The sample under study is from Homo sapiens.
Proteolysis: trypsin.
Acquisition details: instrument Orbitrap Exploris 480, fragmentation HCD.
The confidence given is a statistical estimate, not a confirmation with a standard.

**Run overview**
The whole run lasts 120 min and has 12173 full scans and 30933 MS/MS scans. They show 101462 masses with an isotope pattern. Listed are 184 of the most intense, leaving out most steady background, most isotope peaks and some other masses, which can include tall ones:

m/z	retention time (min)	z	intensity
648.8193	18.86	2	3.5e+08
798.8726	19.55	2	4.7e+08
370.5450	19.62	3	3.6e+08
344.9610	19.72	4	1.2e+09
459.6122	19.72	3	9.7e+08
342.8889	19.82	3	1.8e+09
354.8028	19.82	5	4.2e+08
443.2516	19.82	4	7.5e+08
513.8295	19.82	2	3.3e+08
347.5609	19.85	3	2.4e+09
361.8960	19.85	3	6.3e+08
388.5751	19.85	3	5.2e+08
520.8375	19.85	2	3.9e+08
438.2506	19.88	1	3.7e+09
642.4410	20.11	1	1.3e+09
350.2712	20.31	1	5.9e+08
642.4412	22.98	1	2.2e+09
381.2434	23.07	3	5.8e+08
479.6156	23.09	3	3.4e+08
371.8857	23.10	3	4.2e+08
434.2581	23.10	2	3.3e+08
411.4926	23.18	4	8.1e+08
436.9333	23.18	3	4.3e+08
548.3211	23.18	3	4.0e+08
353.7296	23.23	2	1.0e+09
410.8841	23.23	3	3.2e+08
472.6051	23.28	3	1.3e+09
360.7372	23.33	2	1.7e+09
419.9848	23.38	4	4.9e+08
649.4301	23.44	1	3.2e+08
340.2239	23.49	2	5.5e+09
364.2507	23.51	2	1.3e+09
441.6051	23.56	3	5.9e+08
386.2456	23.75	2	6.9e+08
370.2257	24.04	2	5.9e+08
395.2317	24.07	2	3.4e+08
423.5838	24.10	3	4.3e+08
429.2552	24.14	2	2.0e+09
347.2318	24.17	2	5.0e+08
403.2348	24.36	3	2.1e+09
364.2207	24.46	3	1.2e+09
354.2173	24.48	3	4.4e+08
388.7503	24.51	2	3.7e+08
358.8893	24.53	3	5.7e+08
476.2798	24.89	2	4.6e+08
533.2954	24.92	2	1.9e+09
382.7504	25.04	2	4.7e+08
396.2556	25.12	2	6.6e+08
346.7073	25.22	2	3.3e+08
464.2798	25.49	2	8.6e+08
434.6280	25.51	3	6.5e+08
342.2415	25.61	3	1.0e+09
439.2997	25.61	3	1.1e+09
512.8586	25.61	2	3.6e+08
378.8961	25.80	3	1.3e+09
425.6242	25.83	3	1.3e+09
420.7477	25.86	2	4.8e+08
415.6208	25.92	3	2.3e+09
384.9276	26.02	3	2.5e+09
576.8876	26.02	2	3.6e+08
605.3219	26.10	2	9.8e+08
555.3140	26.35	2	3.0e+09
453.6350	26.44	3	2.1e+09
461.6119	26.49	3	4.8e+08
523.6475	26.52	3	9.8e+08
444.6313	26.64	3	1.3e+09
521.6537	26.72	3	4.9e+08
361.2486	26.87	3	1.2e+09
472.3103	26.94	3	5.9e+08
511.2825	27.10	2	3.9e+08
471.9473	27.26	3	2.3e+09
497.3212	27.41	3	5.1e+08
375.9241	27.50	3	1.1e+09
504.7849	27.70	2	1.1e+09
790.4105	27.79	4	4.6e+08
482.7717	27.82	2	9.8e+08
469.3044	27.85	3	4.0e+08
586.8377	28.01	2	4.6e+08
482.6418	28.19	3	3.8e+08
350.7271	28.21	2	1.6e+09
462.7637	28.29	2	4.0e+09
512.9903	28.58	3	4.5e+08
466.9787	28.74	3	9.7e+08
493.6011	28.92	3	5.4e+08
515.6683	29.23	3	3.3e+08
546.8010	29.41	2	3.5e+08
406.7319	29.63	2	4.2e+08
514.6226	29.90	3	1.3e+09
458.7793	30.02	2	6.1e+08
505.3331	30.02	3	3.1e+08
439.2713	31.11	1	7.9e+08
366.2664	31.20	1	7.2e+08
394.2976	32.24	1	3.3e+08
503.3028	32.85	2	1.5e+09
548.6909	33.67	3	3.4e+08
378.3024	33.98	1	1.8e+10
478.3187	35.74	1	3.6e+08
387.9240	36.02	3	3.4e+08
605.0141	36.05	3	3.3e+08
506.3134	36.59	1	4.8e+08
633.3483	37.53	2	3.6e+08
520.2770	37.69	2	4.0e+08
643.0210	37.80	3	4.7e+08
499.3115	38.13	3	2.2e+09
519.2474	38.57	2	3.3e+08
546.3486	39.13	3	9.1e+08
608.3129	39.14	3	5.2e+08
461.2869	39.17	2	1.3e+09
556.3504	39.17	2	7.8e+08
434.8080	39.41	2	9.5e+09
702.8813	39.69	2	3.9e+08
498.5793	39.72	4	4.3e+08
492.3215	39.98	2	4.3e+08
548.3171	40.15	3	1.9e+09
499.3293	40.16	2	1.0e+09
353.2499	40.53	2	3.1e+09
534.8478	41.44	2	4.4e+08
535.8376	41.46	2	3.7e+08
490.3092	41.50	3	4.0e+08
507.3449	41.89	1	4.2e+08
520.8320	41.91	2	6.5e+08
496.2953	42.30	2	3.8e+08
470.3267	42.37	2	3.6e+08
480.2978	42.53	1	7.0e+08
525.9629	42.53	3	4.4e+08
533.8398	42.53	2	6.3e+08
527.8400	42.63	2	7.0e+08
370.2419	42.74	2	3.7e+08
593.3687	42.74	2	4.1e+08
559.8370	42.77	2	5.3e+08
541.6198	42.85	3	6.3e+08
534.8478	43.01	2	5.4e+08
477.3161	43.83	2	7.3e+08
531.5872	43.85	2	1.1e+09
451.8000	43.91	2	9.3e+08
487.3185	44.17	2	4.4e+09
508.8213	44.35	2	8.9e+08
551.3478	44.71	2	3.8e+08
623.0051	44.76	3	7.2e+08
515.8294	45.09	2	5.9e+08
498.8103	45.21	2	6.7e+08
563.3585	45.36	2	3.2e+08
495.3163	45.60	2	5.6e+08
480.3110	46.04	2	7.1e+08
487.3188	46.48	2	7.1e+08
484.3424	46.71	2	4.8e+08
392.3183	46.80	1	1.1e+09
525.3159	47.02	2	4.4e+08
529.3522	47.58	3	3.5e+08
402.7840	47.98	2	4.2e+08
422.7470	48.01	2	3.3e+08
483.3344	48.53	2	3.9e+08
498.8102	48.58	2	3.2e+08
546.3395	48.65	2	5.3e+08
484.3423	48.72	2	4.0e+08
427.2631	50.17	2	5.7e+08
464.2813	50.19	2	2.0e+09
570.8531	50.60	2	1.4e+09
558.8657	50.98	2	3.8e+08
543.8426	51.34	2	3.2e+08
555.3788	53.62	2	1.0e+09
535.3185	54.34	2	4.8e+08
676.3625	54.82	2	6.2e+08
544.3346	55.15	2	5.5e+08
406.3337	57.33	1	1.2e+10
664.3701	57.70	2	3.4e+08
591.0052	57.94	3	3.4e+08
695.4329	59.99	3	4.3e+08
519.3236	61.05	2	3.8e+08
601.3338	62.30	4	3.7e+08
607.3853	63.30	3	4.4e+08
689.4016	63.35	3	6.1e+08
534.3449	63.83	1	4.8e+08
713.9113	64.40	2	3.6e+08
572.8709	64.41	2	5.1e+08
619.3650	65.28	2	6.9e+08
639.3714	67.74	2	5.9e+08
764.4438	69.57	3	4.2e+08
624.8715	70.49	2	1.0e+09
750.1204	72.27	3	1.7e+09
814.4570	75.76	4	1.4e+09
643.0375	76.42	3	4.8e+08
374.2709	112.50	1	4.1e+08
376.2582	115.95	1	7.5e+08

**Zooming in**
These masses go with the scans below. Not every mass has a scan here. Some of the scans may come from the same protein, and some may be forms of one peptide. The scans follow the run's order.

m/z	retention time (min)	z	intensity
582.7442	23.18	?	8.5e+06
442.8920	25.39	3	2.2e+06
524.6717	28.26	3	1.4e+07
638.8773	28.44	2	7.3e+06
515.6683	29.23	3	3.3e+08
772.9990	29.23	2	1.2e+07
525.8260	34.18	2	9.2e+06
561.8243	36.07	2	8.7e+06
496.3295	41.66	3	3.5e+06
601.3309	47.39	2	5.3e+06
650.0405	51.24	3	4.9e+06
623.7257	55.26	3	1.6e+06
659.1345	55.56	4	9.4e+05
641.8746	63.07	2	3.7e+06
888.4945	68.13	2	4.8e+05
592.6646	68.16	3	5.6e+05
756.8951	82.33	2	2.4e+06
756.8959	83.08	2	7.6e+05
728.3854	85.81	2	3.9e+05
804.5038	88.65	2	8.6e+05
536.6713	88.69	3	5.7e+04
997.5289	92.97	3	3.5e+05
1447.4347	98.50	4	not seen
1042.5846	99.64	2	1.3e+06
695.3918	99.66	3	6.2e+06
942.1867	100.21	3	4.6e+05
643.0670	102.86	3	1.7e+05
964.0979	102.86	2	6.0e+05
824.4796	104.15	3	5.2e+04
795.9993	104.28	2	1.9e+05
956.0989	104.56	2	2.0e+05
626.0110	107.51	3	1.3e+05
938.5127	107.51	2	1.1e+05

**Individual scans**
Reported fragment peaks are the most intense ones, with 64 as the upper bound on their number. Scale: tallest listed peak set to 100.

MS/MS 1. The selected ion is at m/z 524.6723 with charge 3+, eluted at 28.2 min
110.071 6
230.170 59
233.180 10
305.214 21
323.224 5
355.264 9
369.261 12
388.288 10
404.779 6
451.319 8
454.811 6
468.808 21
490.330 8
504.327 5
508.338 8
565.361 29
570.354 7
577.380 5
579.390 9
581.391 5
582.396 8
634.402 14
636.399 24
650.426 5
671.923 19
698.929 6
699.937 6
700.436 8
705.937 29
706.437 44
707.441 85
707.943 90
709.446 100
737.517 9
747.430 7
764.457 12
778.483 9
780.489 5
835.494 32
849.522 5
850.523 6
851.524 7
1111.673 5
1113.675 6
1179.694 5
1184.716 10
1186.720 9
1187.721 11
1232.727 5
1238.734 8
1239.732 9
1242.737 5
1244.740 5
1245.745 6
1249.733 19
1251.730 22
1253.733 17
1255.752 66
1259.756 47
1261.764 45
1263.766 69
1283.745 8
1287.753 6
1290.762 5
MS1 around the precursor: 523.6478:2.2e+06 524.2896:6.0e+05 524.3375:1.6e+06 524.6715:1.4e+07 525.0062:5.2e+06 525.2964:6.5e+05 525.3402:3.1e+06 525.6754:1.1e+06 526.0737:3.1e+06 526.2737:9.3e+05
Fragment ions:
m/z 305.214: tag ion
m/z 369.261: b1++
m/z 404.779: b2++
m/z 451.319: y1+
m/z 468.808: b3++
m/z 490.330: y2-H2O+
m/z 504.327: b4++
m/z 508.338: y2+
m/z 565.361: y3+
m/z 636.399: y4+
m/z 737.517: b1+
m/z 747.430: y5-NH3+
m/z 764.457: y5+
m/z 835.494: y6+
Proposed peptide: (+304.21)-K(+304.21)AQAGGK(+304.21)
Estimated probability: 0.90
Not ruled out: -
From: Adipocyte enhancer-binding protein 1 (AEBP1, Q8IUX7)

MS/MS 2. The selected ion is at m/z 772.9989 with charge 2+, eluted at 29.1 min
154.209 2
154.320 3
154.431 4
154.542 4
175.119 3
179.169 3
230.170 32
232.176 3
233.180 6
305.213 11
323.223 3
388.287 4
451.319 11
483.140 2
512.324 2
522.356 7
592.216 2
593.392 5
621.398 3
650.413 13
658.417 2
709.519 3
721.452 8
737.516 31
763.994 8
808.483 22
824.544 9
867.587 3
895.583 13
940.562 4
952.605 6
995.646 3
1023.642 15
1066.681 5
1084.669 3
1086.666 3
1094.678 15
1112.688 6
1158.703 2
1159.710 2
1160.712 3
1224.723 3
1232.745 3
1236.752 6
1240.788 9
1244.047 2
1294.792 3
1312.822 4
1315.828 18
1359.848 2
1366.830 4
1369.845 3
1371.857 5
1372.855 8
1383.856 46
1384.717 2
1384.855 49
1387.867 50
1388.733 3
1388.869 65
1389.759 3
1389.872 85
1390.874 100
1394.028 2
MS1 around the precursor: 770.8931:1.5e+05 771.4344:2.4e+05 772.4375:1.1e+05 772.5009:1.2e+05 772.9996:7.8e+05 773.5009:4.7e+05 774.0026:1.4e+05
Fragment ions:
m/z 305.213: tag ion
m/z 451.319: y1+
m/z 512.324: b5++
m/z 522.356: y2+
m/z 593.392: y3+
m/z 650.413: y4+
m/z 709.519: a1+
m/z 721.452: y5+
m/z 737.516: b1+
m/z 763.994: prec-H2O++
m/z 808.483: y6+
m/z 824.544: b2+
m/z 867.587: a3+
m/z 895.583: b3+
m/z 952.605: b4+
m/z 995.646: a5+
m/z 1023.642: b5+
m/z 1066.681: a6+
m/z 1094.678: b6+
Proposed peptide: (+304.21)-K(+304.21)SAGAAK(+304.21)
Estimated probability: 0.99
Not ruled out: -
From: Histone H1.4 (H1-4, P10412)

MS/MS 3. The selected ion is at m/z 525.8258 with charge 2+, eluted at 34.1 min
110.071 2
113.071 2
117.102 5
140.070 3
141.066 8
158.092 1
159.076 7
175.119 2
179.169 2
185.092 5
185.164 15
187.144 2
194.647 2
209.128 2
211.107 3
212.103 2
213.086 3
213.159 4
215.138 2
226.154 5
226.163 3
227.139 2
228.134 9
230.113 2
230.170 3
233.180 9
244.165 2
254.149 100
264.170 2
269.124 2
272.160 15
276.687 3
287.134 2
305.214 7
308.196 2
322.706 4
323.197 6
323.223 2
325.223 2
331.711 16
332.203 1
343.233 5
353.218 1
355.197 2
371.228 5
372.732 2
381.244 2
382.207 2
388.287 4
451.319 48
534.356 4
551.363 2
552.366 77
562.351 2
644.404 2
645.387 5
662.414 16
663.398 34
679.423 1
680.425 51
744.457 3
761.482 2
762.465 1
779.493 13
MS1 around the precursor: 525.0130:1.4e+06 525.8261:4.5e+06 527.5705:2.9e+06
Fragment ions:
m/z 141.066: b2-H2O+
m/z 159.076: b2+
m/z 185.164: internal LV-CO
m/z 187.144: internal TL-CO
m/z 212.103: internal QT-H2O
m/z 213.159: internal LV
m/z 215.138: internal TL
m/z 228.134: internal VQ
m/z 230.113: internal QT
m/z 244.165: a3+
m/z 254.149: b3-H2O+
m/z 272.160: b3+
m/z 305.214: tag ion
m/z 343.233: a4+
m/z 353.218: b4-H2O+
m/z 371.228: b4+
m/z 381.244: y4-H2O++
m/z 451.319: y1+
m/z 534.356: y2-H2O+
m/z 552.366: y2+
m/z 662.414: y3-H2O+
m/z 663.398: y3-NH3+
m/z 680.425: y3+
m/z 761.482: y4-H2O+
m/z 762.465: y4-NH3+
m/z 779.493: y4+
Proposed peptide: GTLVQTK(+304.21)
Estimated probability: 0.98
Not ruled out: -
From: Histone H1.4 (H1-4, P10412) (or a close relative)

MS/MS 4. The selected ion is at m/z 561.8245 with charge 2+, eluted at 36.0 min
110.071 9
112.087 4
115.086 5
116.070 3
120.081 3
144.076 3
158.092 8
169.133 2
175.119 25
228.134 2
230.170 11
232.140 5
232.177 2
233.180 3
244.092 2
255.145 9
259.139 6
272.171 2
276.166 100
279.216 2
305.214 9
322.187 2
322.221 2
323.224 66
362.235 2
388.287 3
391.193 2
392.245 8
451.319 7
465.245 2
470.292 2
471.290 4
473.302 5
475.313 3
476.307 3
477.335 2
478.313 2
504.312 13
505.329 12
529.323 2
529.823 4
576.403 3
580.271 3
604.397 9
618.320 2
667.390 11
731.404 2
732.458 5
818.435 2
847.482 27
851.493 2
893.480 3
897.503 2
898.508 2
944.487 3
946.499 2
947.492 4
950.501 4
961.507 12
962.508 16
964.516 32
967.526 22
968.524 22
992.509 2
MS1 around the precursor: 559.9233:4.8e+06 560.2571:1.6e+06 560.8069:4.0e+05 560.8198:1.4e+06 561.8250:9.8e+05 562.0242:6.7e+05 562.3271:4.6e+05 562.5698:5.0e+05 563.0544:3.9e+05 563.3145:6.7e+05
Fragment ions:
m/z 112.087: Imm-R-NH3
m/z 158.092: y1-NH3+
m/z 175.119: y1+
m/z 259.139: y2-NH3+
m/z 276.166: y2+
m/z 305.214: tag ion
m/z 391.193: y3+
m/z 392.245: b1+
m/z 477.335: a2+
m/z 505.329: b2+
m/z 576.403: a3+
m/z 604.397: b3+
m/z 618.320: y5+
m/z 731.404: y6+
m/z 732.458: b4+
m/z 847.482: b5+
Proposed peptide: (+304.21)-SLVQDTR
Estimated probability: 0.95
Not ruled out: -
From: Adipocyte enhancer-binding protein 1 (AEBP1, Q8IUX7)

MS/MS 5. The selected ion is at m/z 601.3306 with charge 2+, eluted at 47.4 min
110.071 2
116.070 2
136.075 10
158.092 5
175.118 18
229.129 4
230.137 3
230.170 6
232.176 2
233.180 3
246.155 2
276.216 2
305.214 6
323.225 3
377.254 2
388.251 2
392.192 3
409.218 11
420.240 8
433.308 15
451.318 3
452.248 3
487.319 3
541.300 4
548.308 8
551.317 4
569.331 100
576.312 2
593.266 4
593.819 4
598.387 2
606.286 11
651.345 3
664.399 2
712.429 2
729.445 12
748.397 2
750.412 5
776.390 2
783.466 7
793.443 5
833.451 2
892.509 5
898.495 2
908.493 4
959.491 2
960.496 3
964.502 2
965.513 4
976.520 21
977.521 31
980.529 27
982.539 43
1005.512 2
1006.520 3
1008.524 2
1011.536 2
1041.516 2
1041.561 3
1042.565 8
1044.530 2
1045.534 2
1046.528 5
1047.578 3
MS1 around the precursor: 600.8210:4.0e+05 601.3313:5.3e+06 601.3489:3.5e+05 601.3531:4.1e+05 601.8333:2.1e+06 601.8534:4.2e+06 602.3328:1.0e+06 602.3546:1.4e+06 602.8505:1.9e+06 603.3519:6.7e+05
Fragment ions:
m/z 136.075: Imm-Y
m/z 158.092: y1-NH3+
m/z 175.118: y1+
m/z 229.129: y2-NH3+
m/z 246.155: y2+
m/z 305.214: tag ion
m/z 392.192: y3-NH3+
m/z 409.218: y3+
m/z 452.248: b1+
m/z 487.319: b2-CH4SO+
m/z 551.317: b2+
m/z 569.331: prec-CH4SO++
m/z 651.345: y5+
m/z 664.399: b3+
m/z 729.445: b4-CH4SO+
m/z 750.412: y6+
m/z 793.443: b4+
m/z 892.509: b5-CH4SO+
Proposed peptide: (+304.21)-M(+15.99)VIEYAR
Estimated probability: 0.99
Not ruled out: -
From: Beta-hexosaminidase subunit beta (HEXB, P07686)

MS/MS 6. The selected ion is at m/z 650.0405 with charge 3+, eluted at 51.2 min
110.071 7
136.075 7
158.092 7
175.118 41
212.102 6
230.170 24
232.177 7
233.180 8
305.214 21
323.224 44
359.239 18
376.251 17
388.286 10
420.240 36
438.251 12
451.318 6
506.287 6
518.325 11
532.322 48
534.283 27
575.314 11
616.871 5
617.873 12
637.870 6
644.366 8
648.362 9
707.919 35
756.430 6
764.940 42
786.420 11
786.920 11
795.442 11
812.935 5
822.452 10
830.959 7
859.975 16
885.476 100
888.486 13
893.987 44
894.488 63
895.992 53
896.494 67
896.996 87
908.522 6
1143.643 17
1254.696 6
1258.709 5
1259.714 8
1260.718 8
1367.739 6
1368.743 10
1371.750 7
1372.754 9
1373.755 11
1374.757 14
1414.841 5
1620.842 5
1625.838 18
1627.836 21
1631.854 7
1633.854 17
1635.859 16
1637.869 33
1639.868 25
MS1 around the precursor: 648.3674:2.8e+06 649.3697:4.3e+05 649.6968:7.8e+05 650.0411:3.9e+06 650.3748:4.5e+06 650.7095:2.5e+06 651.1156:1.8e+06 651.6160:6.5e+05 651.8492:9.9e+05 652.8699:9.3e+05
Fragment ions:
m/z 158.092: y1-NH3+
m/z 175.118: y1+
m/z 305.214: tag ion
m/z 359.239: y3+
m/z 420.240: b1+
m/z 506.287: a2+
m/z 532.322: b4++
m/z 534.283: b2+
m/z 575.314: y5+
m/z 637.870: b6++
m/z 644.366: prec-NH3+++
m/z 707.919: y10++
m/z 756.430: y11-NH3++
m/z 764.940: y11++
m/z 786.920: b9-NH3++
m/z 795.442: b9++
m/z 822.452: b10-NH3++
m/z 830.959: b10++
m/z 885.476: y8+
m/z 1414.841: y10+
Proposed peptide: (+304.21)-DNPK(+304.21)PNVSEALR
Estimated probability: 0.99
Not ruled out: -
From: Alpha-ketoglutarate dehydrogenase component 4 (KGD4, P82909)

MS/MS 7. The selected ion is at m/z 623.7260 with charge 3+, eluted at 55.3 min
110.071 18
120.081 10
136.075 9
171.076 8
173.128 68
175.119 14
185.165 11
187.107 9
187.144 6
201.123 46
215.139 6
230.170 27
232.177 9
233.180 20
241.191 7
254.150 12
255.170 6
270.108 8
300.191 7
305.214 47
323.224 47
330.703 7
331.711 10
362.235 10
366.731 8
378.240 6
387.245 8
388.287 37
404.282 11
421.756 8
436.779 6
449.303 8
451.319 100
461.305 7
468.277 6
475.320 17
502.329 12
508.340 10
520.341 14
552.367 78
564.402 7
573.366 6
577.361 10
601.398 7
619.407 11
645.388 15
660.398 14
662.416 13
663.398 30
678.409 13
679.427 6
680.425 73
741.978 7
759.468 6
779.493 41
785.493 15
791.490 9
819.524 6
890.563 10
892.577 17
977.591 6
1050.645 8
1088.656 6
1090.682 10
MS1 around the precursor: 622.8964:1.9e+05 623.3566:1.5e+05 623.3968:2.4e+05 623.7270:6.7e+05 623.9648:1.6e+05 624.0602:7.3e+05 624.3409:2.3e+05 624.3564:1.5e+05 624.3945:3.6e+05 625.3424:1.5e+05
Against scan 3, this peptide measures about 818.52 Da heavier. Recurring here: that scan's y1+, y2+, y3+ and y4+. Shifted by that mass: scan 3's b2+ to 977.591 (b7+ here), b3+ to 1090.682 (b8+ here).
Fragment ions:
m/z 173.128: a2+
m/z 187.107: internal VS
m/z 187.144: internal TL-CO
m/z 201.123: b2+
m/z 215.139: internal TL
m/z 300.191: b3+
m/z 305.214: tag ion
m/z 331.711: y3-H2O++
m/z 451.319: y1+
m/z 502.329: internal SK(+304.21)-H2O
m/z 520.341: internal SK(+304.21)
m/z 552.367: y2+
m/z 577.361: internal SK(+304.21)G
m/z 601.398: internal VSK(+304.21)-H2O
m/z 619.407: internal VSK(+304.21)
m/z 662.416: y3-H2O+
m/z 663.398: y3-NH3+
m/z 678.409: internal SK(+304.21)GT
m/z 680.425: y3+
m/z 741.978: y8++
m/z 779.493: y4+
m/z 785.493: y9++
m/z 819.524: b5+
m/z 892.577: y5+
m/z 977.591: b7+
m/z 1050.645: y7+
m/z 1090.682: b8+
Proposed peptide: SLVSK(+304.21)GTLVQTK(+304.21)
Estimated probability: 0.99
Not ruled out: -
From: Histone H1.4 (H1-4, P10412) (or a close relative)

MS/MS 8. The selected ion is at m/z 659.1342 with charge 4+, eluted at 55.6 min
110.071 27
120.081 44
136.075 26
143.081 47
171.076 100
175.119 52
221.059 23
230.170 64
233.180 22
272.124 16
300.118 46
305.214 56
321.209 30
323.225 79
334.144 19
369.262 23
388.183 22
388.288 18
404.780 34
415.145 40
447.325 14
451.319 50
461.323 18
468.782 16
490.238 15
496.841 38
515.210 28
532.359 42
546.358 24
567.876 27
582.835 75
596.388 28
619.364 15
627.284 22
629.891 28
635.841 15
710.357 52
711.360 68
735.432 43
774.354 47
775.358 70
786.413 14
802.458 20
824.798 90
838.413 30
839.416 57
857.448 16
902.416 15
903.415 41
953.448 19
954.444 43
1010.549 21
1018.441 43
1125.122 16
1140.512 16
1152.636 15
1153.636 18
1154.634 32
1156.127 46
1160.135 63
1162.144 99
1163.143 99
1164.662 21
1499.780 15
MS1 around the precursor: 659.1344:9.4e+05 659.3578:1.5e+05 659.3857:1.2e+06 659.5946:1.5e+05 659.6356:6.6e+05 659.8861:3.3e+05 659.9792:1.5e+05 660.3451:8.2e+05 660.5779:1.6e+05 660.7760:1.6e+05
Fragment ions:
m/z 136.075: Imm-Y
m/z 175.119: y1+
m/z 305.214: tag ion
m/z 369.262: b1++
m/z 404.780: b2++
m/z 461.323: b3++
m/z 490.238: y4+
m/z 496.841: b4++
m/z 532.359: b5++
m/z 567.876: b6++
m/z 582.835: y7++
m/z 596.388: b7++
m/z 735.432: b9++
m/z 1164.662: y7+
m/z 1499.780: y10+
Proposed peptide: (+304.21)-K(+304.21)ALAAAGYDVE(+14.02)K(+304.21)NNSR
Estimated probability: 0.85
Not ruled out: another sequence or form, probability 0.15
From: Histone H1.4 (H1-4, P10412) (or a close relative)

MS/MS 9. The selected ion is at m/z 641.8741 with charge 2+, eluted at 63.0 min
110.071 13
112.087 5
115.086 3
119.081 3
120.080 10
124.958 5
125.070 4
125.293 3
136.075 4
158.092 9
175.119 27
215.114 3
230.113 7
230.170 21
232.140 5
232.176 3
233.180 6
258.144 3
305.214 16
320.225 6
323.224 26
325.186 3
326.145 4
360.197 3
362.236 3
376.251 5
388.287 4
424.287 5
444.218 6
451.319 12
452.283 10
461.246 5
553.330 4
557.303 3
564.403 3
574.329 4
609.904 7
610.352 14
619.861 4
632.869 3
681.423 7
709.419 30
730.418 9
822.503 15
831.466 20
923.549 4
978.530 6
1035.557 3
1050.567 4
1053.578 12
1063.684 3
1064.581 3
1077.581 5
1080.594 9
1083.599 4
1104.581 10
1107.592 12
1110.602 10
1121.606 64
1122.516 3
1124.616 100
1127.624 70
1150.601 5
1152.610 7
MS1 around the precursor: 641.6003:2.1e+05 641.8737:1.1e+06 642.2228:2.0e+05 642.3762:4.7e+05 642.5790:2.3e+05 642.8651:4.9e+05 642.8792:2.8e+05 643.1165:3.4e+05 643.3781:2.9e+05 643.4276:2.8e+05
Fragment ions:
m/z 112.087: Imm-R-NH3
m/z 120.080: Imm-F
m/z 158.092: y1-NH3+
m/z 175.119: y1+
m/z 215.114: y2-NH3+
m/z 232.140: y2+
m/z 258.144: internal TGV
m/z 305.214: tag ion
m/z 360.197: y3+
m/z 424.287: a1+
m/z 444.218: y4-NH3+
m/z 452.283: b1+
m/z 461.246: y4+
m/z 553.330: b2+
m/z 557.303: y5-NH3+
m/z 574.329: y5+
m/z 610.352: b3+
m/z 632.869: prec-H2O++
m/z 681.423: a4+
m/z 709.419: b4+
m/z 730.418: y7+
m/z 822.503: b5+
m/z 831.466: y8+
m/z 923.549: b6+
Proposed peptide: (+304.21)-FTGVITQGR
Estimated probability: 0.99
Not ruled out: -
From: Adipocyte enhancer-binding protein 1 (AEBP1, Q8IUX7) (or a close relative)

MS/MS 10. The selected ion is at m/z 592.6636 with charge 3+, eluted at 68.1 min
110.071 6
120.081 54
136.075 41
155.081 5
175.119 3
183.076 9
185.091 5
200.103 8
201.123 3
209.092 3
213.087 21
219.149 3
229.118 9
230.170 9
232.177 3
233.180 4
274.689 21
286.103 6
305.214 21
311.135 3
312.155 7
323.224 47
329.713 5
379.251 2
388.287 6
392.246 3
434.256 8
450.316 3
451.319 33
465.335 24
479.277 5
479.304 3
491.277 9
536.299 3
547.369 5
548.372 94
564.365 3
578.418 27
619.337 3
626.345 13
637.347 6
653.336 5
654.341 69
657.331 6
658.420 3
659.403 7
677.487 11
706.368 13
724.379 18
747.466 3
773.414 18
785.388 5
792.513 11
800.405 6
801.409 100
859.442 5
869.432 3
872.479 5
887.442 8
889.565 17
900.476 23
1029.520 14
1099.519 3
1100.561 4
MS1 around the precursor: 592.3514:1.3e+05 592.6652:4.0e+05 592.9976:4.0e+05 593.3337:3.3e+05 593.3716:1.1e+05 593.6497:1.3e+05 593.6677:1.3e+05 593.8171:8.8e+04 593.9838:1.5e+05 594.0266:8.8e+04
Fragment ions:
m/z 120.081: Imm-F
m/z 136.075: Imm-Y
m/z 200.103: internal AQ
m/z 201.123: internal VE-CO
m/z 229.118: internal VE
m/z 274.689: y2++
m/z 305.214: tag ion
m/z 434.256: b1+
m/z 451.319: y1+
m/z 491.277: b2+
m/z 548.372: y2+
m/z 626.345: a3+
m/z 654.341: b3+
m/z 658.420: y3-H2O+
m/z 659.403: y3-NH3+
m/z 747.466: y4+
m/z 773.414: a4+
m/z 801.409: b4+
m/z 872.479: a5+
m/z 900.476: b5+
m/z 1029.520: b6+
m/z 1100.561: b7+
Proposed peptide: (+304.21)-Q(+0.98)GYFVEAQPK(+304.21)
Estimated probability: 0.99
Not ruled out: -
From: Serum amyloid P-component (APCS, P02743)

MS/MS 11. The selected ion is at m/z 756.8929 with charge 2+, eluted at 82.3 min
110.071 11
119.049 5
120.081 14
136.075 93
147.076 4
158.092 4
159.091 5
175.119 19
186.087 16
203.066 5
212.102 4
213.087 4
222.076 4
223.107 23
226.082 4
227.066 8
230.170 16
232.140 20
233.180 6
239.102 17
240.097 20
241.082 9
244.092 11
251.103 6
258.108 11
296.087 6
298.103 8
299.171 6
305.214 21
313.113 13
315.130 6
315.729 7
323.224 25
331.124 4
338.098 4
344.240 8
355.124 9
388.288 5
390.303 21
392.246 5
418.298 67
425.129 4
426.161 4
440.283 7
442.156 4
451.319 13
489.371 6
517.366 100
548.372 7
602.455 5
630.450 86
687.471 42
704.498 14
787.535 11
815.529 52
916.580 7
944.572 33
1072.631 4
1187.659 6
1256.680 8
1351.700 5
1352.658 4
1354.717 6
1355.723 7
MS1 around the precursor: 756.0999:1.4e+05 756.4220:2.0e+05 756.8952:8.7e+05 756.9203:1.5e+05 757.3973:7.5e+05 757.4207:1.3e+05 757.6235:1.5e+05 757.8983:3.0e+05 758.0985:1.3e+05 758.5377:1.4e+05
Fragment ions:
m/z 136.075: Imm-Y
m/z 158.092: internal GQ-CO
m/z 186.087: internal GQ
m/z 203.066: internal DS
m/z 223.107: internal SY-CO
m/z 239.102: y2+
m/z 240.097: internal QE-H2O
m/z 244.092: internal QD
m/z 251.103: internal SY
m/z 258.108: internal QE
m/z 299.171: internal LGQ
m/z 305.214: tag ion
m/z 313.113: internal QDS-H2O
m/z 315.130: internal GQE
m/z 331.124: internal QDS
m/z 390.303: a1+
m/z 418.298: b1+
m/z 489.371: a2+
m/z 517.366: b2+
m/z 602.455: a3+
m/z 630.450: b3+
m/z 687.471: b4+
m/z 787.535: a5+
m/z 815.529: b5+
m/z 916.580: a6+
m/z 944.572: b6+
m/z 1072.631: b7+
m/z 1187.659: b8+
m/z 1256.680: b9-H2O+
Proposed peptide: (+304.21)-IVLGQEQDSYG
Estimated probability: 0.99
Not ruled out: -
From: Serum amyloid P-component (APCS, P02743)

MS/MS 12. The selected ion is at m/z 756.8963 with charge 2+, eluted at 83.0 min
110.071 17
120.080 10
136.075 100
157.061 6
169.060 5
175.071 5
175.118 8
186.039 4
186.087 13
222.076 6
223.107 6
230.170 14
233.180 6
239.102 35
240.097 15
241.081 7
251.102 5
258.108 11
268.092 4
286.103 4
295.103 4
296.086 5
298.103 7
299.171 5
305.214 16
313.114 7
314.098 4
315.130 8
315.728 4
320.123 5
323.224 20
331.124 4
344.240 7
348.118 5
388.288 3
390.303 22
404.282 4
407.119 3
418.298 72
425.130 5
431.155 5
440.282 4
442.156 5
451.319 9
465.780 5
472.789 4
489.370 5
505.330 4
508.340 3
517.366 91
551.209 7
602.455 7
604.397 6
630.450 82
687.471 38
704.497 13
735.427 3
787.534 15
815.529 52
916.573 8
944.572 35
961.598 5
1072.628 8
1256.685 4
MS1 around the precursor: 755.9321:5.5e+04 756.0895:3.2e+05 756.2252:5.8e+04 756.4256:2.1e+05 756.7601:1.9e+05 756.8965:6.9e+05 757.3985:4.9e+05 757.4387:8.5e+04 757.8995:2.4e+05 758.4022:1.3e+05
The same precursor as scan 11. Recurring here: that scan's b1+, b2+, b3+, b4+, b5+, b6+, b7+ and y2+.
Fragment ions:
m/z 136.075: Imm-Y
m/z 186.087: internal GQ
m/z 223.107: internal SY-CO
m/z 239.102: y2+
m/z 240.097: internal QE-H2O
m/z 251.102: internal SY
m/z 258.108: internal QE
m/z 299.171: internal LGQ
m/z 305.214: tag ion
m/z 313.114: internal QDS-H2O
m/z 315.130: internal GQE
m/z 331.124: internal QDS
m/z 390.303: a1+
m/z 418.298: b1+
m/z 489.370: a2+
m/z 517.366: b2+
m/z 551.209: y5-H2O+
m/z 602.455: a3+
m/z 630.450: b3+
m/z 687.471: b4+
m/z 787.534: a5+
m/z 815.529: b5+
m/z 916.573: a6+
m/z 944.572: b6+
m/z 1072.628: b7+
m/z 1256.685: b9-H2O+
Proposed peptide: (+304.21)-IVLGQEQDSYG
Estimated probability: 0.99
Not ruled out: -
From: Serum amyloid P-component (APCS, P02743)

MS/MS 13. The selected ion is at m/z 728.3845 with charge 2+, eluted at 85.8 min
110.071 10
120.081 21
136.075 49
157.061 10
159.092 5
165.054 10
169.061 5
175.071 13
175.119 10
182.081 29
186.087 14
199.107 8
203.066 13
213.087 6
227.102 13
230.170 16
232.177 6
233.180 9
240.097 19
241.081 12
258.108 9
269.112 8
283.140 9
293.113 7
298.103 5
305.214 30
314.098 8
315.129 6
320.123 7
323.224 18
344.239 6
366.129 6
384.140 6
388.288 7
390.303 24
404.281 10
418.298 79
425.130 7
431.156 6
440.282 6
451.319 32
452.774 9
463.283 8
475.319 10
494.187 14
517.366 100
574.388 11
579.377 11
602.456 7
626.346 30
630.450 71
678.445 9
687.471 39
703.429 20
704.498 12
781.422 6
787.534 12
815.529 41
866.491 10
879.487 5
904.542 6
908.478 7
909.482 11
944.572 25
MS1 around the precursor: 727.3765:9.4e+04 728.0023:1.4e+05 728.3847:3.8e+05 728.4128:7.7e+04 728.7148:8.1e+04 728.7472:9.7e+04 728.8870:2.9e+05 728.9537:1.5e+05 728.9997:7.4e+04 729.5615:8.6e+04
Against scan 11, this peptide measures about 57.02 Da lighter. Recurring here: that scan's b1+, b2+, b3+, b4+, b5+ and b6+. Shifted by that mass: scan 11's y2+ to 182.081 (y1+ here).
Fragment ions:
m/z 136.075: Imm-Y
m/z 175.071: internal DS-CO
m/z 182.081: y1+
m/z 186.087: internal GQ
m/z 203.066: internal DS
m/z 240.097: internal QE-H2O
m/z 258.108: internal QE
m/z 269.112: y2+
m/z 305.214: tag ion
m/z 315.129: internal GQE
m/z 366.129: y3-H2O+
m/z 384.140: y3+
m/z 390.303: a1+
m/z 418.298: b1+
m/z 494.187: y4-H2O+
m/z 517.366: b2+
m/z 602.456: a3+
m/z 630.450: b3+
m/z 687.471: b4+
m/z 787.534: a5+
m/z 815.529: b5+
m/z 944.572: b6+
Proposed peptide: (+304.21)-IVLGQEQDSY
Estimated probability: 0.99
Not ruled out: -
From: Serum amyloid P-component (APCS, P02743)

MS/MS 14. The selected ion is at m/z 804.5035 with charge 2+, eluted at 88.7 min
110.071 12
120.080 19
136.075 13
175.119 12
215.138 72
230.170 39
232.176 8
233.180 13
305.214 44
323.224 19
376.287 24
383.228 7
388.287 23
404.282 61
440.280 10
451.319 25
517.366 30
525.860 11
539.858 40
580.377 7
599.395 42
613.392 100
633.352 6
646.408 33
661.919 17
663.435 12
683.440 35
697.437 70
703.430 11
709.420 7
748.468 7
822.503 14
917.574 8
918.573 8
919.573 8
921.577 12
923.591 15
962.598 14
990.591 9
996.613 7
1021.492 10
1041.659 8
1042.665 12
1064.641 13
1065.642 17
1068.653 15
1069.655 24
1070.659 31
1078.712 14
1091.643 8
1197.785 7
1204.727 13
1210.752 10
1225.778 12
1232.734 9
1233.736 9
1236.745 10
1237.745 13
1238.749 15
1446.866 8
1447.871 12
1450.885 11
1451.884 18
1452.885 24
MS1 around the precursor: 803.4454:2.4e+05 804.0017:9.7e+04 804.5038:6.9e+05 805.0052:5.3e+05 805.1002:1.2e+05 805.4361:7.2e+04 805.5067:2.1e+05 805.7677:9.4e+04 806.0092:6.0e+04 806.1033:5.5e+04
Fragment ions:
m/z 120.080: Imm-F
m/z 215.138: y2+
m/z 305.214: tag ion
m/z 376.287: a1+
m/z 383.228: y4+
m/z 404.282: b1+
m/z 517.366: b2+
m/z 539.858: b4++
m/z 580.377: internal K(+304.21)F
m/z 613.392: b5++
m/z 646.408: b3+
m/z 661.919: b6++
m/z 697.437: b7++
m/z 709.420: internal EK(+304.21)F
m/z 748.468: internal K(+304.21)FPA
m/z 822.503: internal IEK(+304.21)F
m/z 962.598: y6+
m/z 1078.712: b4+
m/z 1091.643: y7+
m/z 1197.785: a5+
m/z 1204.727: y8+
m/z 1225.778: b5+
Proposed peptide: (+304.21)-VIEK(+304.21)FPAPV
Estimated probability: 0.99
Not ruled out: -
From: Serum amyloid P-component (APCS, P02743)

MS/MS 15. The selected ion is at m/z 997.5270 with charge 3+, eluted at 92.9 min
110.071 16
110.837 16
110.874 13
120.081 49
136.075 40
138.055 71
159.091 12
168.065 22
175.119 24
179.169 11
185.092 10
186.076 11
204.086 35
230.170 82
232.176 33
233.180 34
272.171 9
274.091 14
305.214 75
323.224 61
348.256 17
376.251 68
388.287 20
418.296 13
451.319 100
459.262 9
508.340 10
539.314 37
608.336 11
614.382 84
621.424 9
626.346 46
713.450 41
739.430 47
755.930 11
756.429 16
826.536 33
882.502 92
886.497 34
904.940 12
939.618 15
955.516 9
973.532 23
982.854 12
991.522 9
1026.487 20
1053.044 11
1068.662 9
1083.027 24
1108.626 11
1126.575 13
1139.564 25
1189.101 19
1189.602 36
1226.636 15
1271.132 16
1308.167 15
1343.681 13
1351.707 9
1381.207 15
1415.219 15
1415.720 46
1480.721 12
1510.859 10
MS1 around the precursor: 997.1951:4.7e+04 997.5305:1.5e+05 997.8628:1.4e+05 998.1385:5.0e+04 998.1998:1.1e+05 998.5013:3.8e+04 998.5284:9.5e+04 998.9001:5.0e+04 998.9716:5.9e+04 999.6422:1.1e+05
Fragment ions:
m/z 120.081: Imm-F
m/z 136.075: Imm-Y
m/z 305.214: tag ion
m/z 348.256: a1+
m/z 376.251: b1+
m/z 451.319: y1+
m/z 539.314: b2+
m/z 608.336: b3-H2O+
m/z 614.382: y2+
m/z 626.346: b3+
m/z 713.450: y3+
m/z 739.430: b4+
m/z 755.930: y10++
m/z 756.429: y10++ M+1
m/z 826.536: y4+
m/z 886.497: b5+
m/z 904.940: b13++
m/z 939.618: y5+
m/z 955.516: b6-H2O+
m/z 973.532: b6+
m/z 991.522: prec-H2O+++
m/z 1026.487: b15++
m/z 1053.044: y15++
m/z 1068.662: y6+
m/z 1083.027: b16++
m/z 1126.575: y16++
m/z 1139.564: b17++
m/z 1189.101: b18++
m/z 1189.602: b18++ M+1
m/z 1226.636: y18++
m/z 1308.167: y19++
m/z 1480.721: b10+
m/z 1510.859: y10+
Proposed peptide: (+304.21)-AYSLFSYNTQ(+0.98)GRDNELLVYK(+304.21)
Estimated probability: 0.55
Not ruled out: (+304.21)-AYSLFSYN(+0.98)TQGRDNELLVYK(+304.21), probability 0.40
The site of the modification is ambiguous.
From: Serum amyloid P-component (APCS, P02743)

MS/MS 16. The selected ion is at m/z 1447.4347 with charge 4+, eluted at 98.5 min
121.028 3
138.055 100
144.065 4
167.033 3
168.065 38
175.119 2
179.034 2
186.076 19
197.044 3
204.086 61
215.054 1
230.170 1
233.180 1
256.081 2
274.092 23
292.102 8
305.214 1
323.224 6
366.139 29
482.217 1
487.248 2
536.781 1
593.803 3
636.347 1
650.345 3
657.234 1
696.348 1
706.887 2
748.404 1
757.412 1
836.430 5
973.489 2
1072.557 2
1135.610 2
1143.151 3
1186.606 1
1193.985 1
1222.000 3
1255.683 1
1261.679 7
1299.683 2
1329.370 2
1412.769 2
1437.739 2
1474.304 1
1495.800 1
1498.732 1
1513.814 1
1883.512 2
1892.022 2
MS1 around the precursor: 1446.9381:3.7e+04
Fragment ions:
m/z 138.055: ox HexNAc fragment
m/z 144.065: ox HexNAc fragment
m/z 168.065: ox HexNAc-2H2O
m/z 175.119: y1+
m/z 186.076: ox HexNAc-H2O
m/z 204.086: ox HexNAc
m/z 274.092: ox NeuAc-H2O
m/z 292.102: ox NeuAc
m/z 305.214: tag ion
m/z 366.139: ox HexHexNAc
m/z 482.217: y3+
m/z 487.248: b6++
m/z 536.781: b7++
m/z 593.803: b8++
m/z 650.345: b9++
m/z 657.234: ox HexHexNAcNeuAc
m/z 696.348: y5+
m/z 706.887: b10++
m/z 748.404: b11-H2O++
m/z 757.412: b11++
m/z 836.430: b5+
m/z 973.489: b6+
m/z 1072.557: b7+
m/z 1143.151: b15++
m/z 1186.606: b8+
m/z 1193.985: Y0+++
m/z 1261.679: Y1+++
m/z 1299.683: b9+
m/z 1329.370: Y2+++
m/z 1412.769: b10+
m/z 1495.800: b11-H2O+
m/z 1513.814: b11+
m/z 1892.022: Y1++
Proposed peptide: (+304.21)-ESVTDHVNLITPLEK(+304.21)PLQN(+2204.77)FTLC(+57.02)FR with an M+2 precursor
Estimated probability: 0.90
Not ruled out: -
From: Serum amyloid P-component (APCS, P02743)

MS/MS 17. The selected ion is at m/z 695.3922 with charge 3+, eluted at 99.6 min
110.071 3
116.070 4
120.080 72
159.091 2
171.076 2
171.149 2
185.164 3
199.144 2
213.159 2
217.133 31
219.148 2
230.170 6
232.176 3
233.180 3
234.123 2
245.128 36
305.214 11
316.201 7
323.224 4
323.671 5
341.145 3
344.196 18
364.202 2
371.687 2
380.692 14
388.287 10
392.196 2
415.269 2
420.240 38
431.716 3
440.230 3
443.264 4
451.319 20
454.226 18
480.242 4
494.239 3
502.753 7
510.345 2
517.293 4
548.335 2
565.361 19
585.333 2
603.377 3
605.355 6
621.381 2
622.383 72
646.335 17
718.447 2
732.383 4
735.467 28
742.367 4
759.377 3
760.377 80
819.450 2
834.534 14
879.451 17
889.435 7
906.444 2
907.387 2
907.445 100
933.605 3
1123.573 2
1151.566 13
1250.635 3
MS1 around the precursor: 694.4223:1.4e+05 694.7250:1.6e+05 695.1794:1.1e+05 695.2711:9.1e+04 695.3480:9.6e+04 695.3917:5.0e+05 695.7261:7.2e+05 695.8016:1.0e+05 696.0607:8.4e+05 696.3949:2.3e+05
Fragment ions:
m/z 120.080: Imm-F
m/z 171.149: internal VV-CO
m/z 185.164: internal VL-CO
m/z 199.144: internal VV
m/z 213.159: internal VL
m/z 217.133: internal FP-CO
m/z 245.128: internal FP
m/z 305.214: tag ion
m/z 341.145: internal PEN
m/z 344.196: internal PFV
m/z 392.196: internal FPF
m/z 420.240: b1+
m/z 443.264: internal PFVV
m/z 451.319: y1+
m/z 517.293: b2+
m/z 548.335: y2-NH3+
m/z 565.361: y2+
m/z 605.355: y3-NH3+
m/z 622.383: y3+
m/z 646.335: b3+
m/z 718.447: y4-NH3+
m/z 732.383: a4+
m/z 735.467: y4+
m/z 742.367: b4-H2O+
m/z 760.377: b4+
m/z 834.534: y5+
m/z 879.451: a5+
m/z 889.435: b5-H2O+
m/z 907.445: b5+
m/z 933.605: y6+
m/z 1123.573: a7+
m/z 1151.566: b7+
m/z 1250.635: b8+
Proposed peptide: (+304.21)-DPENFPFVVLGNK(+304.21)
Estimated probability: 0.99
Not ruled out: -
From: Ras-related protein Rab-7a (RAB7A, P51149)

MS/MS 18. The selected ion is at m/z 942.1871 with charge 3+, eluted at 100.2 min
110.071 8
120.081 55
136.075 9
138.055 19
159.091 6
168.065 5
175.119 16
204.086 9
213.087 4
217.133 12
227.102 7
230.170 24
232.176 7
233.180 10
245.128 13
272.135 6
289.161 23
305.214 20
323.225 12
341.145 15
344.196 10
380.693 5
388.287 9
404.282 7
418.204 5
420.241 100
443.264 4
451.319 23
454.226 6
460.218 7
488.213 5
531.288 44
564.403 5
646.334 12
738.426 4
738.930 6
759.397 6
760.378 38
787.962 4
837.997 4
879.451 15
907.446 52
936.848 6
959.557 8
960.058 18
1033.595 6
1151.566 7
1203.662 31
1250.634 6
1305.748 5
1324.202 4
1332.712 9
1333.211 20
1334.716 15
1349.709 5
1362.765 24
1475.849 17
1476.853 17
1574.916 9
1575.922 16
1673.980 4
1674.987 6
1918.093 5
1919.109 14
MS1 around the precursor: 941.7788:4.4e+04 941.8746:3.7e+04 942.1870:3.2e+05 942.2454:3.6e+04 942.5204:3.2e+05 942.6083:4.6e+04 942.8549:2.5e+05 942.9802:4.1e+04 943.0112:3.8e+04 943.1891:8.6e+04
Relative to scan 17, this peptide measures about 740.38 Da heavier. Recurring here: scan 17's b1+, b3+, b4+, b5+, b7+ and b8+. Moved by the same mass: that scan's y2+ to 1305.748 (y8+ here), y3+ to 1362.765 (y9+ here), y4+ to 1475.849 (y10+ here), y5+ to 1574.916 (y11+ here), y6+ to 1673.980 (y12+ here).
Fragment ions:
m/z 120.081: Imm-F
m/z 175.119: y1+
m/z 217.133: internal FP-CO
m/z 227.102: internal PE
m/z 245.128: internal FP
m/z 272.135: y2-NH3+
m/z 289.161: y2+
m/z 305.214: tag ion
m/z 341.145: internal PEN
m/z 344.196: internal PFV
m/z 418.204: y3+
m/z 420.241: b1+
m/z 443.264: internal PFVV
m/z 488.213: internal PENF
m/z 531.288: y4+
m/z 646.334: b3+
m/z 738.426: y10++
m/z 738.930: y10++ M+1
m/z 759.397: y6+
m/z 760.378: b4+
m/z 787.962: y11++
m/z 879.451: a5+
m/z 907.446: b5+
m/z 959.557: y14++
m/z 1151.566: b7+
m/z 1250.634: b8+
m/z 1305.748: y8+
m/z 1349.709: b9+
m/z 1362.765: y9+
m/z 1475.849: y10+
m/z 1476.853: y10+ M+1
m/z 1574.916: y11+
m/z 1575.922: y11+ M+1
m/z 1673.980: y12+
m/z 1674.987: y12+ M+1
m/z 1918.093: y14+
Proposed peptide: (+304.21)-DPENFPFVVLGNK(+304.21)IDLENR
Estimated probability: 0.99
Not ruled out: -
From: Ras-related protein Rab-7a (RAB7A, P51149)

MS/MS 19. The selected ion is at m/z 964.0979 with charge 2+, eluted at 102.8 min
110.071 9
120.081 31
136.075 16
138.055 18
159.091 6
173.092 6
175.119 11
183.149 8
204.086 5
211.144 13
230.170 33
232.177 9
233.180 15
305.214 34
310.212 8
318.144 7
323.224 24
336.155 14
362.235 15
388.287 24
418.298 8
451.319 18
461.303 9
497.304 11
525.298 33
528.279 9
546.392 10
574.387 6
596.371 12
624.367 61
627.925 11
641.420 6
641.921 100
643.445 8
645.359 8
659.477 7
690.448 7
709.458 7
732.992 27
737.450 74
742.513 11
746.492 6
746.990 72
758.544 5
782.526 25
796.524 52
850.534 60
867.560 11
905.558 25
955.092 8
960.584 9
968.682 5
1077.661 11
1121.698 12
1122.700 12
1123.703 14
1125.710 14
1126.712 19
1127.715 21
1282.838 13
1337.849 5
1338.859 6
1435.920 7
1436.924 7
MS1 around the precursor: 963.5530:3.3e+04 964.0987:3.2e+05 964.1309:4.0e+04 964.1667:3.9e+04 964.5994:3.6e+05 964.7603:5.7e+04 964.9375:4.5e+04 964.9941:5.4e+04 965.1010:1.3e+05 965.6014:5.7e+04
Fragment ions:
m/z 136.075: Imm-Y
m/z 159.091: Imm-W
m/z 183.149: internal PL-CO
m/z 211.144: internal PL
m/z 305.214: tag ion
m/z 310.212: internal PLV
m/z 318.144: y2-H2O+
m/z 336.155: y2+
m/z 362.235: b1+
m/z 497.304: a2+
m/z 525.298: b2+
m/z 528.279: internal PLVW(+31.99)
m/z 546.392: internal IK(+304.21)
m/z 596.371: a3+
m/z 624.367: b3+
m/z 641.921: b6++
m/z 643.445: internal IK(+304.21)P
m/z 645.359: y5+
m/z 659.477: internal IIK(+304.21)
m/z 690.448: b7++
m/z 709.458: a4+
m/z 737.450: b4+
m/z 742.513: internal K(+304.21)PLV
m/z 746.990: b8++
m/z 758.544: internal VIIK(+304.21)
m/z 796.524: b9++
m/z 850.534: b5+
m/z 905.558: b10++
m/z 955.092: prec-H2O++
m/z 1077.661: y6+
m/z 1282.838: b6+
Proposed peptide: (+304.21)-GYVIIK(+304.21)PLVW(+31.99)V
Estimated probability: 0.90
Not ruled out: -
From: Serum amyloid P-component (APCS, P02743)

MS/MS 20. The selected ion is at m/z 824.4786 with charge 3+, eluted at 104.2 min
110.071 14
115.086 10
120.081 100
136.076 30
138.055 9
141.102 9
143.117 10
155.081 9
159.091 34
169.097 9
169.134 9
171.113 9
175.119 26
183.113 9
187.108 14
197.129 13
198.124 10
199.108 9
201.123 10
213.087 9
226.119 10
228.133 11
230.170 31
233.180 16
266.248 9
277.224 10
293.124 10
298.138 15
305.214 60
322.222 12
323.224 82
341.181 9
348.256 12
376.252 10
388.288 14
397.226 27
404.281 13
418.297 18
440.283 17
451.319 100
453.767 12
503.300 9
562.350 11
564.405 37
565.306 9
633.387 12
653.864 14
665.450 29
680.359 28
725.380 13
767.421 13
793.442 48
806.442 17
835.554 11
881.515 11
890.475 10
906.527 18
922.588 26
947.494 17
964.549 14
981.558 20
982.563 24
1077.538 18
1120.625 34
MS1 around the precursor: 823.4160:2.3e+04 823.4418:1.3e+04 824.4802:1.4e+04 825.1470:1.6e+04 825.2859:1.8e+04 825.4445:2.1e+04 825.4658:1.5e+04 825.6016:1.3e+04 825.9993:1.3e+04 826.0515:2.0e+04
Fragment ions:
m/z 305.214: tag ion
m/z 451.319: y1+
m/z 564.405: y2+
m/z 665.450: y3+
m/z 680.359: b3+
m/z 793.442: b4+
m/z 835.554: y5+
m/z 906.527: b5+
m/z 922.588: y6+
m/z 1120.625: b7+
Proposed peptide: (+304.21)-DM(+15.99)LILVDVSGSVSGLTLK(+304.21)
Estimated probability: 0.99
Not ruled out: -
From: Voltage-dependent calcium channel subunit alpha-2/delta-1 (CACNA2D1, P54289)

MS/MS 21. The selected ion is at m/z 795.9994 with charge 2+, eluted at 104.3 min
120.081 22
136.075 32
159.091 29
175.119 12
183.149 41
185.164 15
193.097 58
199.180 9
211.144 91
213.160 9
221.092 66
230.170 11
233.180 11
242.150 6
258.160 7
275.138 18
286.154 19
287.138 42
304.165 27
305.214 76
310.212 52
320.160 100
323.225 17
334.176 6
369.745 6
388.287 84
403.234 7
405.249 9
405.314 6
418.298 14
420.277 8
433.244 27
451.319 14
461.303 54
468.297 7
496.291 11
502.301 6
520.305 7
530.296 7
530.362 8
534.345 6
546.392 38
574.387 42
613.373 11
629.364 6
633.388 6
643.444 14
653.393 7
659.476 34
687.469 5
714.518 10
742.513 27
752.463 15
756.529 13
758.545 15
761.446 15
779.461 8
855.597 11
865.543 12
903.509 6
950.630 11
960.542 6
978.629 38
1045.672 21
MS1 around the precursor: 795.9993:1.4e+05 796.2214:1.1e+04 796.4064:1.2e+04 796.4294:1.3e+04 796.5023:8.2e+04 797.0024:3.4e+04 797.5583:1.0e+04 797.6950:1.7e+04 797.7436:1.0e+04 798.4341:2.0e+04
Fragment ions:
m/z 136.075: Imm-Y
m/z 159.091: Imm-W
m/z 193.097: a2+
m/z 221.092: b2+
m/z 286.154: y2-H2O+
m/z 304.165: y2+
m/z 305.214: tag ion
m/z 310.212: internal PLV
m/z 320.160: b3+
m/z 403.234: y3+
m/z 405.249: a4+
m/z 433.244: b4+
m/z 496.291: internal PLVW
m/z 613.373: y5+
m/z 643.444: internal IK(+304.21)P
m/z 659.476: internal IIK(+304.21)
m/z 742.513: internal K(+304.21)PLV
m/z 756.529: internal IIK(+304.21)P
m/z 758.545: internal VIIK(+304.21)
m/z 950.630: a6+
m/z 978.629: b6+
m/z 1045.672: y6+
Proposed peptide: GYVIIK(+304.21)PLVWV
Estimated probability: 0.99
Not ruled out: -
From: Serum amyloid P-component (APCS, P02743)

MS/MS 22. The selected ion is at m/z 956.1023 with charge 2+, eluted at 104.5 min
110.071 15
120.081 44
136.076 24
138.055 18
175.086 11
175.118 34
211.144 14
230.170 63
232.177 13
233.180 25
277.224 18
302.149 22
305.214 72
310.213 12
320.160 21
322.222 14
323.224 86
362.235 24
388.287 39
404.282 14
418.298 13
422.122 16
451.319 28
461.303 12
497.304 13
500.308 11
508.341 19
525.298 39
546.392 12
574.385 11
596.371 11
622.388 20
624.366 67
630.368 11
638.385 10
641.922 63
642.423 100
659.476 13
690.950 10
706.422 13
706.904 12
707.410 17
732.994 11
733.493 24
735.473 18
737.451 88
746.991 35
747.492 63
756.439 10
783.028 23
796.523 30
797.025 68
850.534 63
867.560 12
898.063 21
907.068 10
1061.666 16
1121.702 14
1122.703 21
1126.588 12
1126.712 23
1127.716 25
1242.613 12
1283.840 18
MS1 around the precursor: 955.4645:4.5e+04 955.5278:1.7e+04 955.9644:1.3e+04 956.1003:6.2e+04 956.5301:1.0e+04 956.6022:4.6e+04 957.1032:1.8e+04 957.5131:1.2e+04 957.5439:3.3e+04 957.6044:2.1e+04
Relative to scan 19, the neutral mass is about 15.99 Da lighter. Shared peaks include scan 19's b1+, b2+, b3+, b4+, b5+, b6++, b8++ and b9++. Shifted by that mass: that scan's y2+ to 320.160, y6+ to 1061.666.
Fragment ions:
m/z 136.076: Imm-Y
m/z 302.149: y2-H2O+
m/z 305.214: tag ion
m/z 310.213: internal PLV
m/z 320.160: y2+
m/z 362.235: b1+
m/z 497.304: a2+
m/z 525.298: b2+
m/z 596.371: a3+
m/z 624.366: b3+
m/z 641.922: b6++
m/z 659.476: internal IIK(+304.21)
m/z 737.451: b4+
m/z 746.991: b8++
m/z 747.492: b8++ M+1
m/z 796.523: b9++
m/z 850.534: b5+
m/z 1061.666: y6+
Proposed peptide: (+304.21)-GYVIIK(+304.21)PLVW(+15.99)V
Estimated probability: 0.75
Not ruled out: another sequence or form, probability 0.25
From: Serum amyloid P-component (APCS, P02743), if the peptide is right

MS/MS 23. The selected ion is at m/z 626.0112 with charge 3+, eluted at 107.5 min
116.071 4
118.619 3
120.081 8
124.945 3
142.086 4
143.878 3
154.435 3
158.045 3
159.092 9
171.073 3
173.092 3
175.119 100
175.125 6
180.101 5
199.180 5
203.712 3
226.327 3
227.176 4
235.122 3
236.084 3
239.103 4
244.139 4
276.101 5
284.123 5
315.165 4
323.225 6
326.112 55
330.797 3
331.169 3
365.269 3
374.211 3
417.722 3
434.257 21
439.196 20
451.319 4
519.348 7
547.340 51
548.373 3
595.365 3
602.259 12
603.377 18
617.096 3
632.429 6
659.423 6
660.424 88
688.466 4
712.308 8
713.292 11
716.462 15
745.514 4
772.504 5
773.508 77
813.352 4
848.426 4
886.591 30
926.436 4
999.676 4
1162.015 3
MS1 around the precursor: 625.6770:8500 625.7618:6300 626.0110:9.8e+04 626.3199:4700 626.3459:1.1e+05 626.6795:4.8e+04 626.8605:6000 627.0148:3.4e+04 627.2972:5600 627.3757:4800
Fragment ions:
m/z 175.119: y1+
m/z 199.180: internal LL-CO
m/z 227.176: internal LL
m/z 276.101: internal M(+15.99)Q
m/z 326.112: y2+
m/z 374.211: internal LLM(+15.99)
m/z 434.257: b1+
m/z 439.196: y3+
m/z 519.348: a2+
m/z 547.340: b2+
m/z 602.259: y4+
m/z 632.429: a3+
m/z 660.424: b3+
m/z 713.292: y5-NH3+
m/z 745.514: a4+
m/z 773.508: b4+
m/z 813.352: y6-CH4SO+
m/z 886.591: b5+
m/z 926.436: y7-CH4SO+
m/z 999.676: b6+
Proposed peptide: (+304.21)-ELLLLLM(+15.99)QYLC(+47.98)R
Estimated probability: 0.90
Not ruled out: -
From: Adipocyte enhancer-binding protein 1 (AEBP1, Q8IUX7)

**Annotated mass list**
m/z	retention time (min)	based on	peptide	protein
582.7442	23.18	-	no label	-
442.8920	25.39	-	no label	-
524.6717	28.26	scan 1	(+304.21)-K(+304.21)AQAGGK(+304.21)	AEBP1
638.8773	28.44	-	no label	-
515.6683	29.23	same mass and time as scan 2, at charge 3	(+304.21)-K(+304.21)SAGAAK(+304.21)	H1-4
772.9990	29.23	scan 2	(+304.21)-K(+304.21)SAGAAK(+304.21)	H1-4
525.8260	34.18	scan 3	GTLVQTK(+304.21)	H1-4 (or a close relative)
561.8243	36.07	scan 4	(+304.21)-SLVQDTR	AEBP1
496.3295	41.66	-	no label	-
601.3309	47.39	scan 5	(+304.21)-M(+15.99)VIEYAR	HEXB
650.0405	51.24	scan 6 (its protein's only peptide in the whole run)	(+304.21)-DNPK(+304.21)PNVSEALR	KGD4 (rests on one peptide)
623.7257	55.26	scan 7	SLVSK(+304.21)GTLVQTK(+304.21)	H1-4 (or a close relative)
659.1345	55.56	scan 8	(+304.21)-K(+304.21)ALAAAGYDVE(+14.02)K(+304.21)NNSR	H1-4 (or a close relative)
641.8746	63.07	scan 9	(+304.21)-FTGVITQGR	AEBP1 (or a close relative)
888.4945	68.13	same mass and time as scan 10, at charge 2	(+304.21)-Q(+0.98)GYFVEAQPK(+304.21)	APCS
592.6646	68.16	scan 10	(+304.21)-Q(+0.98)GYFVEAQPK(+304.21)	APCS
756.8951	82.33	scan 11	(+304.21)-IVLGQEQDSYG	APCS
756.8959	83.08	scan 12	(+304.21)-IVLGQEQDSYG	APCS
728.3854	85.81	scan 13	(+304.21)-IVLGQEQDSY	APCS
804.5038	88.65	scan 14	(+304.21)-VIEK(+304.21)FPAPV	APCS
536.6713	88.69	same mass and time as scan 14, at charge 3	(+304.21)-VIEK(+304.21)FPAPV	APCS
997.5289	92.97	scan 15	(+304.21)-AYSLFSYNTQ(+0.98)GRDNELLVYK(+304.21) (site uncertain)	APCS
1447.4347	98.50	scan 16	(+304.21)-ESVTDHVNLITPLEK(+304.21)PLQN(+2204.77)FTLC(+57.02)FR with an M+2 precursor	APCS
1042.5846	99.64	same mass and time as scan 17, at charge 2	(+304.21)-DPENFPFVVLGNK(+304.21)	RAB7A
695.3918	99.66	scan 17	(+304.21)-DPENFPFVVLGNK(+304.21)	RAB7A
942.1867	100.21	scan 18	(+304.21)-DPENFPFVVLGNK(+304.21)IDLENR	RAB7A
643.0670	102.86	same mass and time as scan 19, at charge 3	(+304.21)-GYVIIK(+304.21)PLVW(+31.99)V	APCS
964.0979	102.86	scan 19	(+304.21)-GYVIIK(+304.21)PLVW(+31.99)V	APCS
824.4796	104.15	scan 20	(+304.21)-DM(+15.99)LILVDVSGSVSGLTLK(+304.21)	CACNA2D1
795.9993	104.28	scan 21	GYVIIK(+304.21)PLVWV	APCS
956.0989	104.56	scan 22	(+304.21)-GYVIIK(+304.21)PLVW(+15.99)V (uncertain)	APCS, if the peptide is right
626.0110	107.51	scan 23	(+304.21)-ELLLLLM(+15.99)QYLC(+47.98)R	AEBP1
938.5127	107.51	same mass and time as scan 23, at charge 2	(+304.21)-ELLLLLM(+15.99)QYLC(+47.98)R	AEBP1

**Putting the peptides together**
- Scans 1, 4, 9 and 23: 4 peptides of Adipocyte enhancer-binding protein 1 (AEBP1, Q8IUX7). These scans cover residues 68-74, 454-462, 633-644 and 655-661 of its 1158 residues. 1 of the peptides could also come from a close relative.
- Scans 2, 3, 7 and 8: 4 peptides of Histone H1.4 (H1-4, P10412). These scans cover residues 26-32, 64-79 and 86-97 of its 219 residues. 3 of the peptides could also come from a close relative.
- Scans 10, 11, 12, 13, 14, 15, 16, 19 and 21: 7 peptides of Serum amyloid P-component (APCS, P02743). These scans cover residues 33-57, 65-84, 103-111, 140-160 and 213-223 of its 223 residues. Scan 22 may belong here too.
- Scans 17 and 18: 2 peptides of Ras-related protein Rab-7a (RAB7A, P51149). These scans cover residues 114-132 of its 207 residues.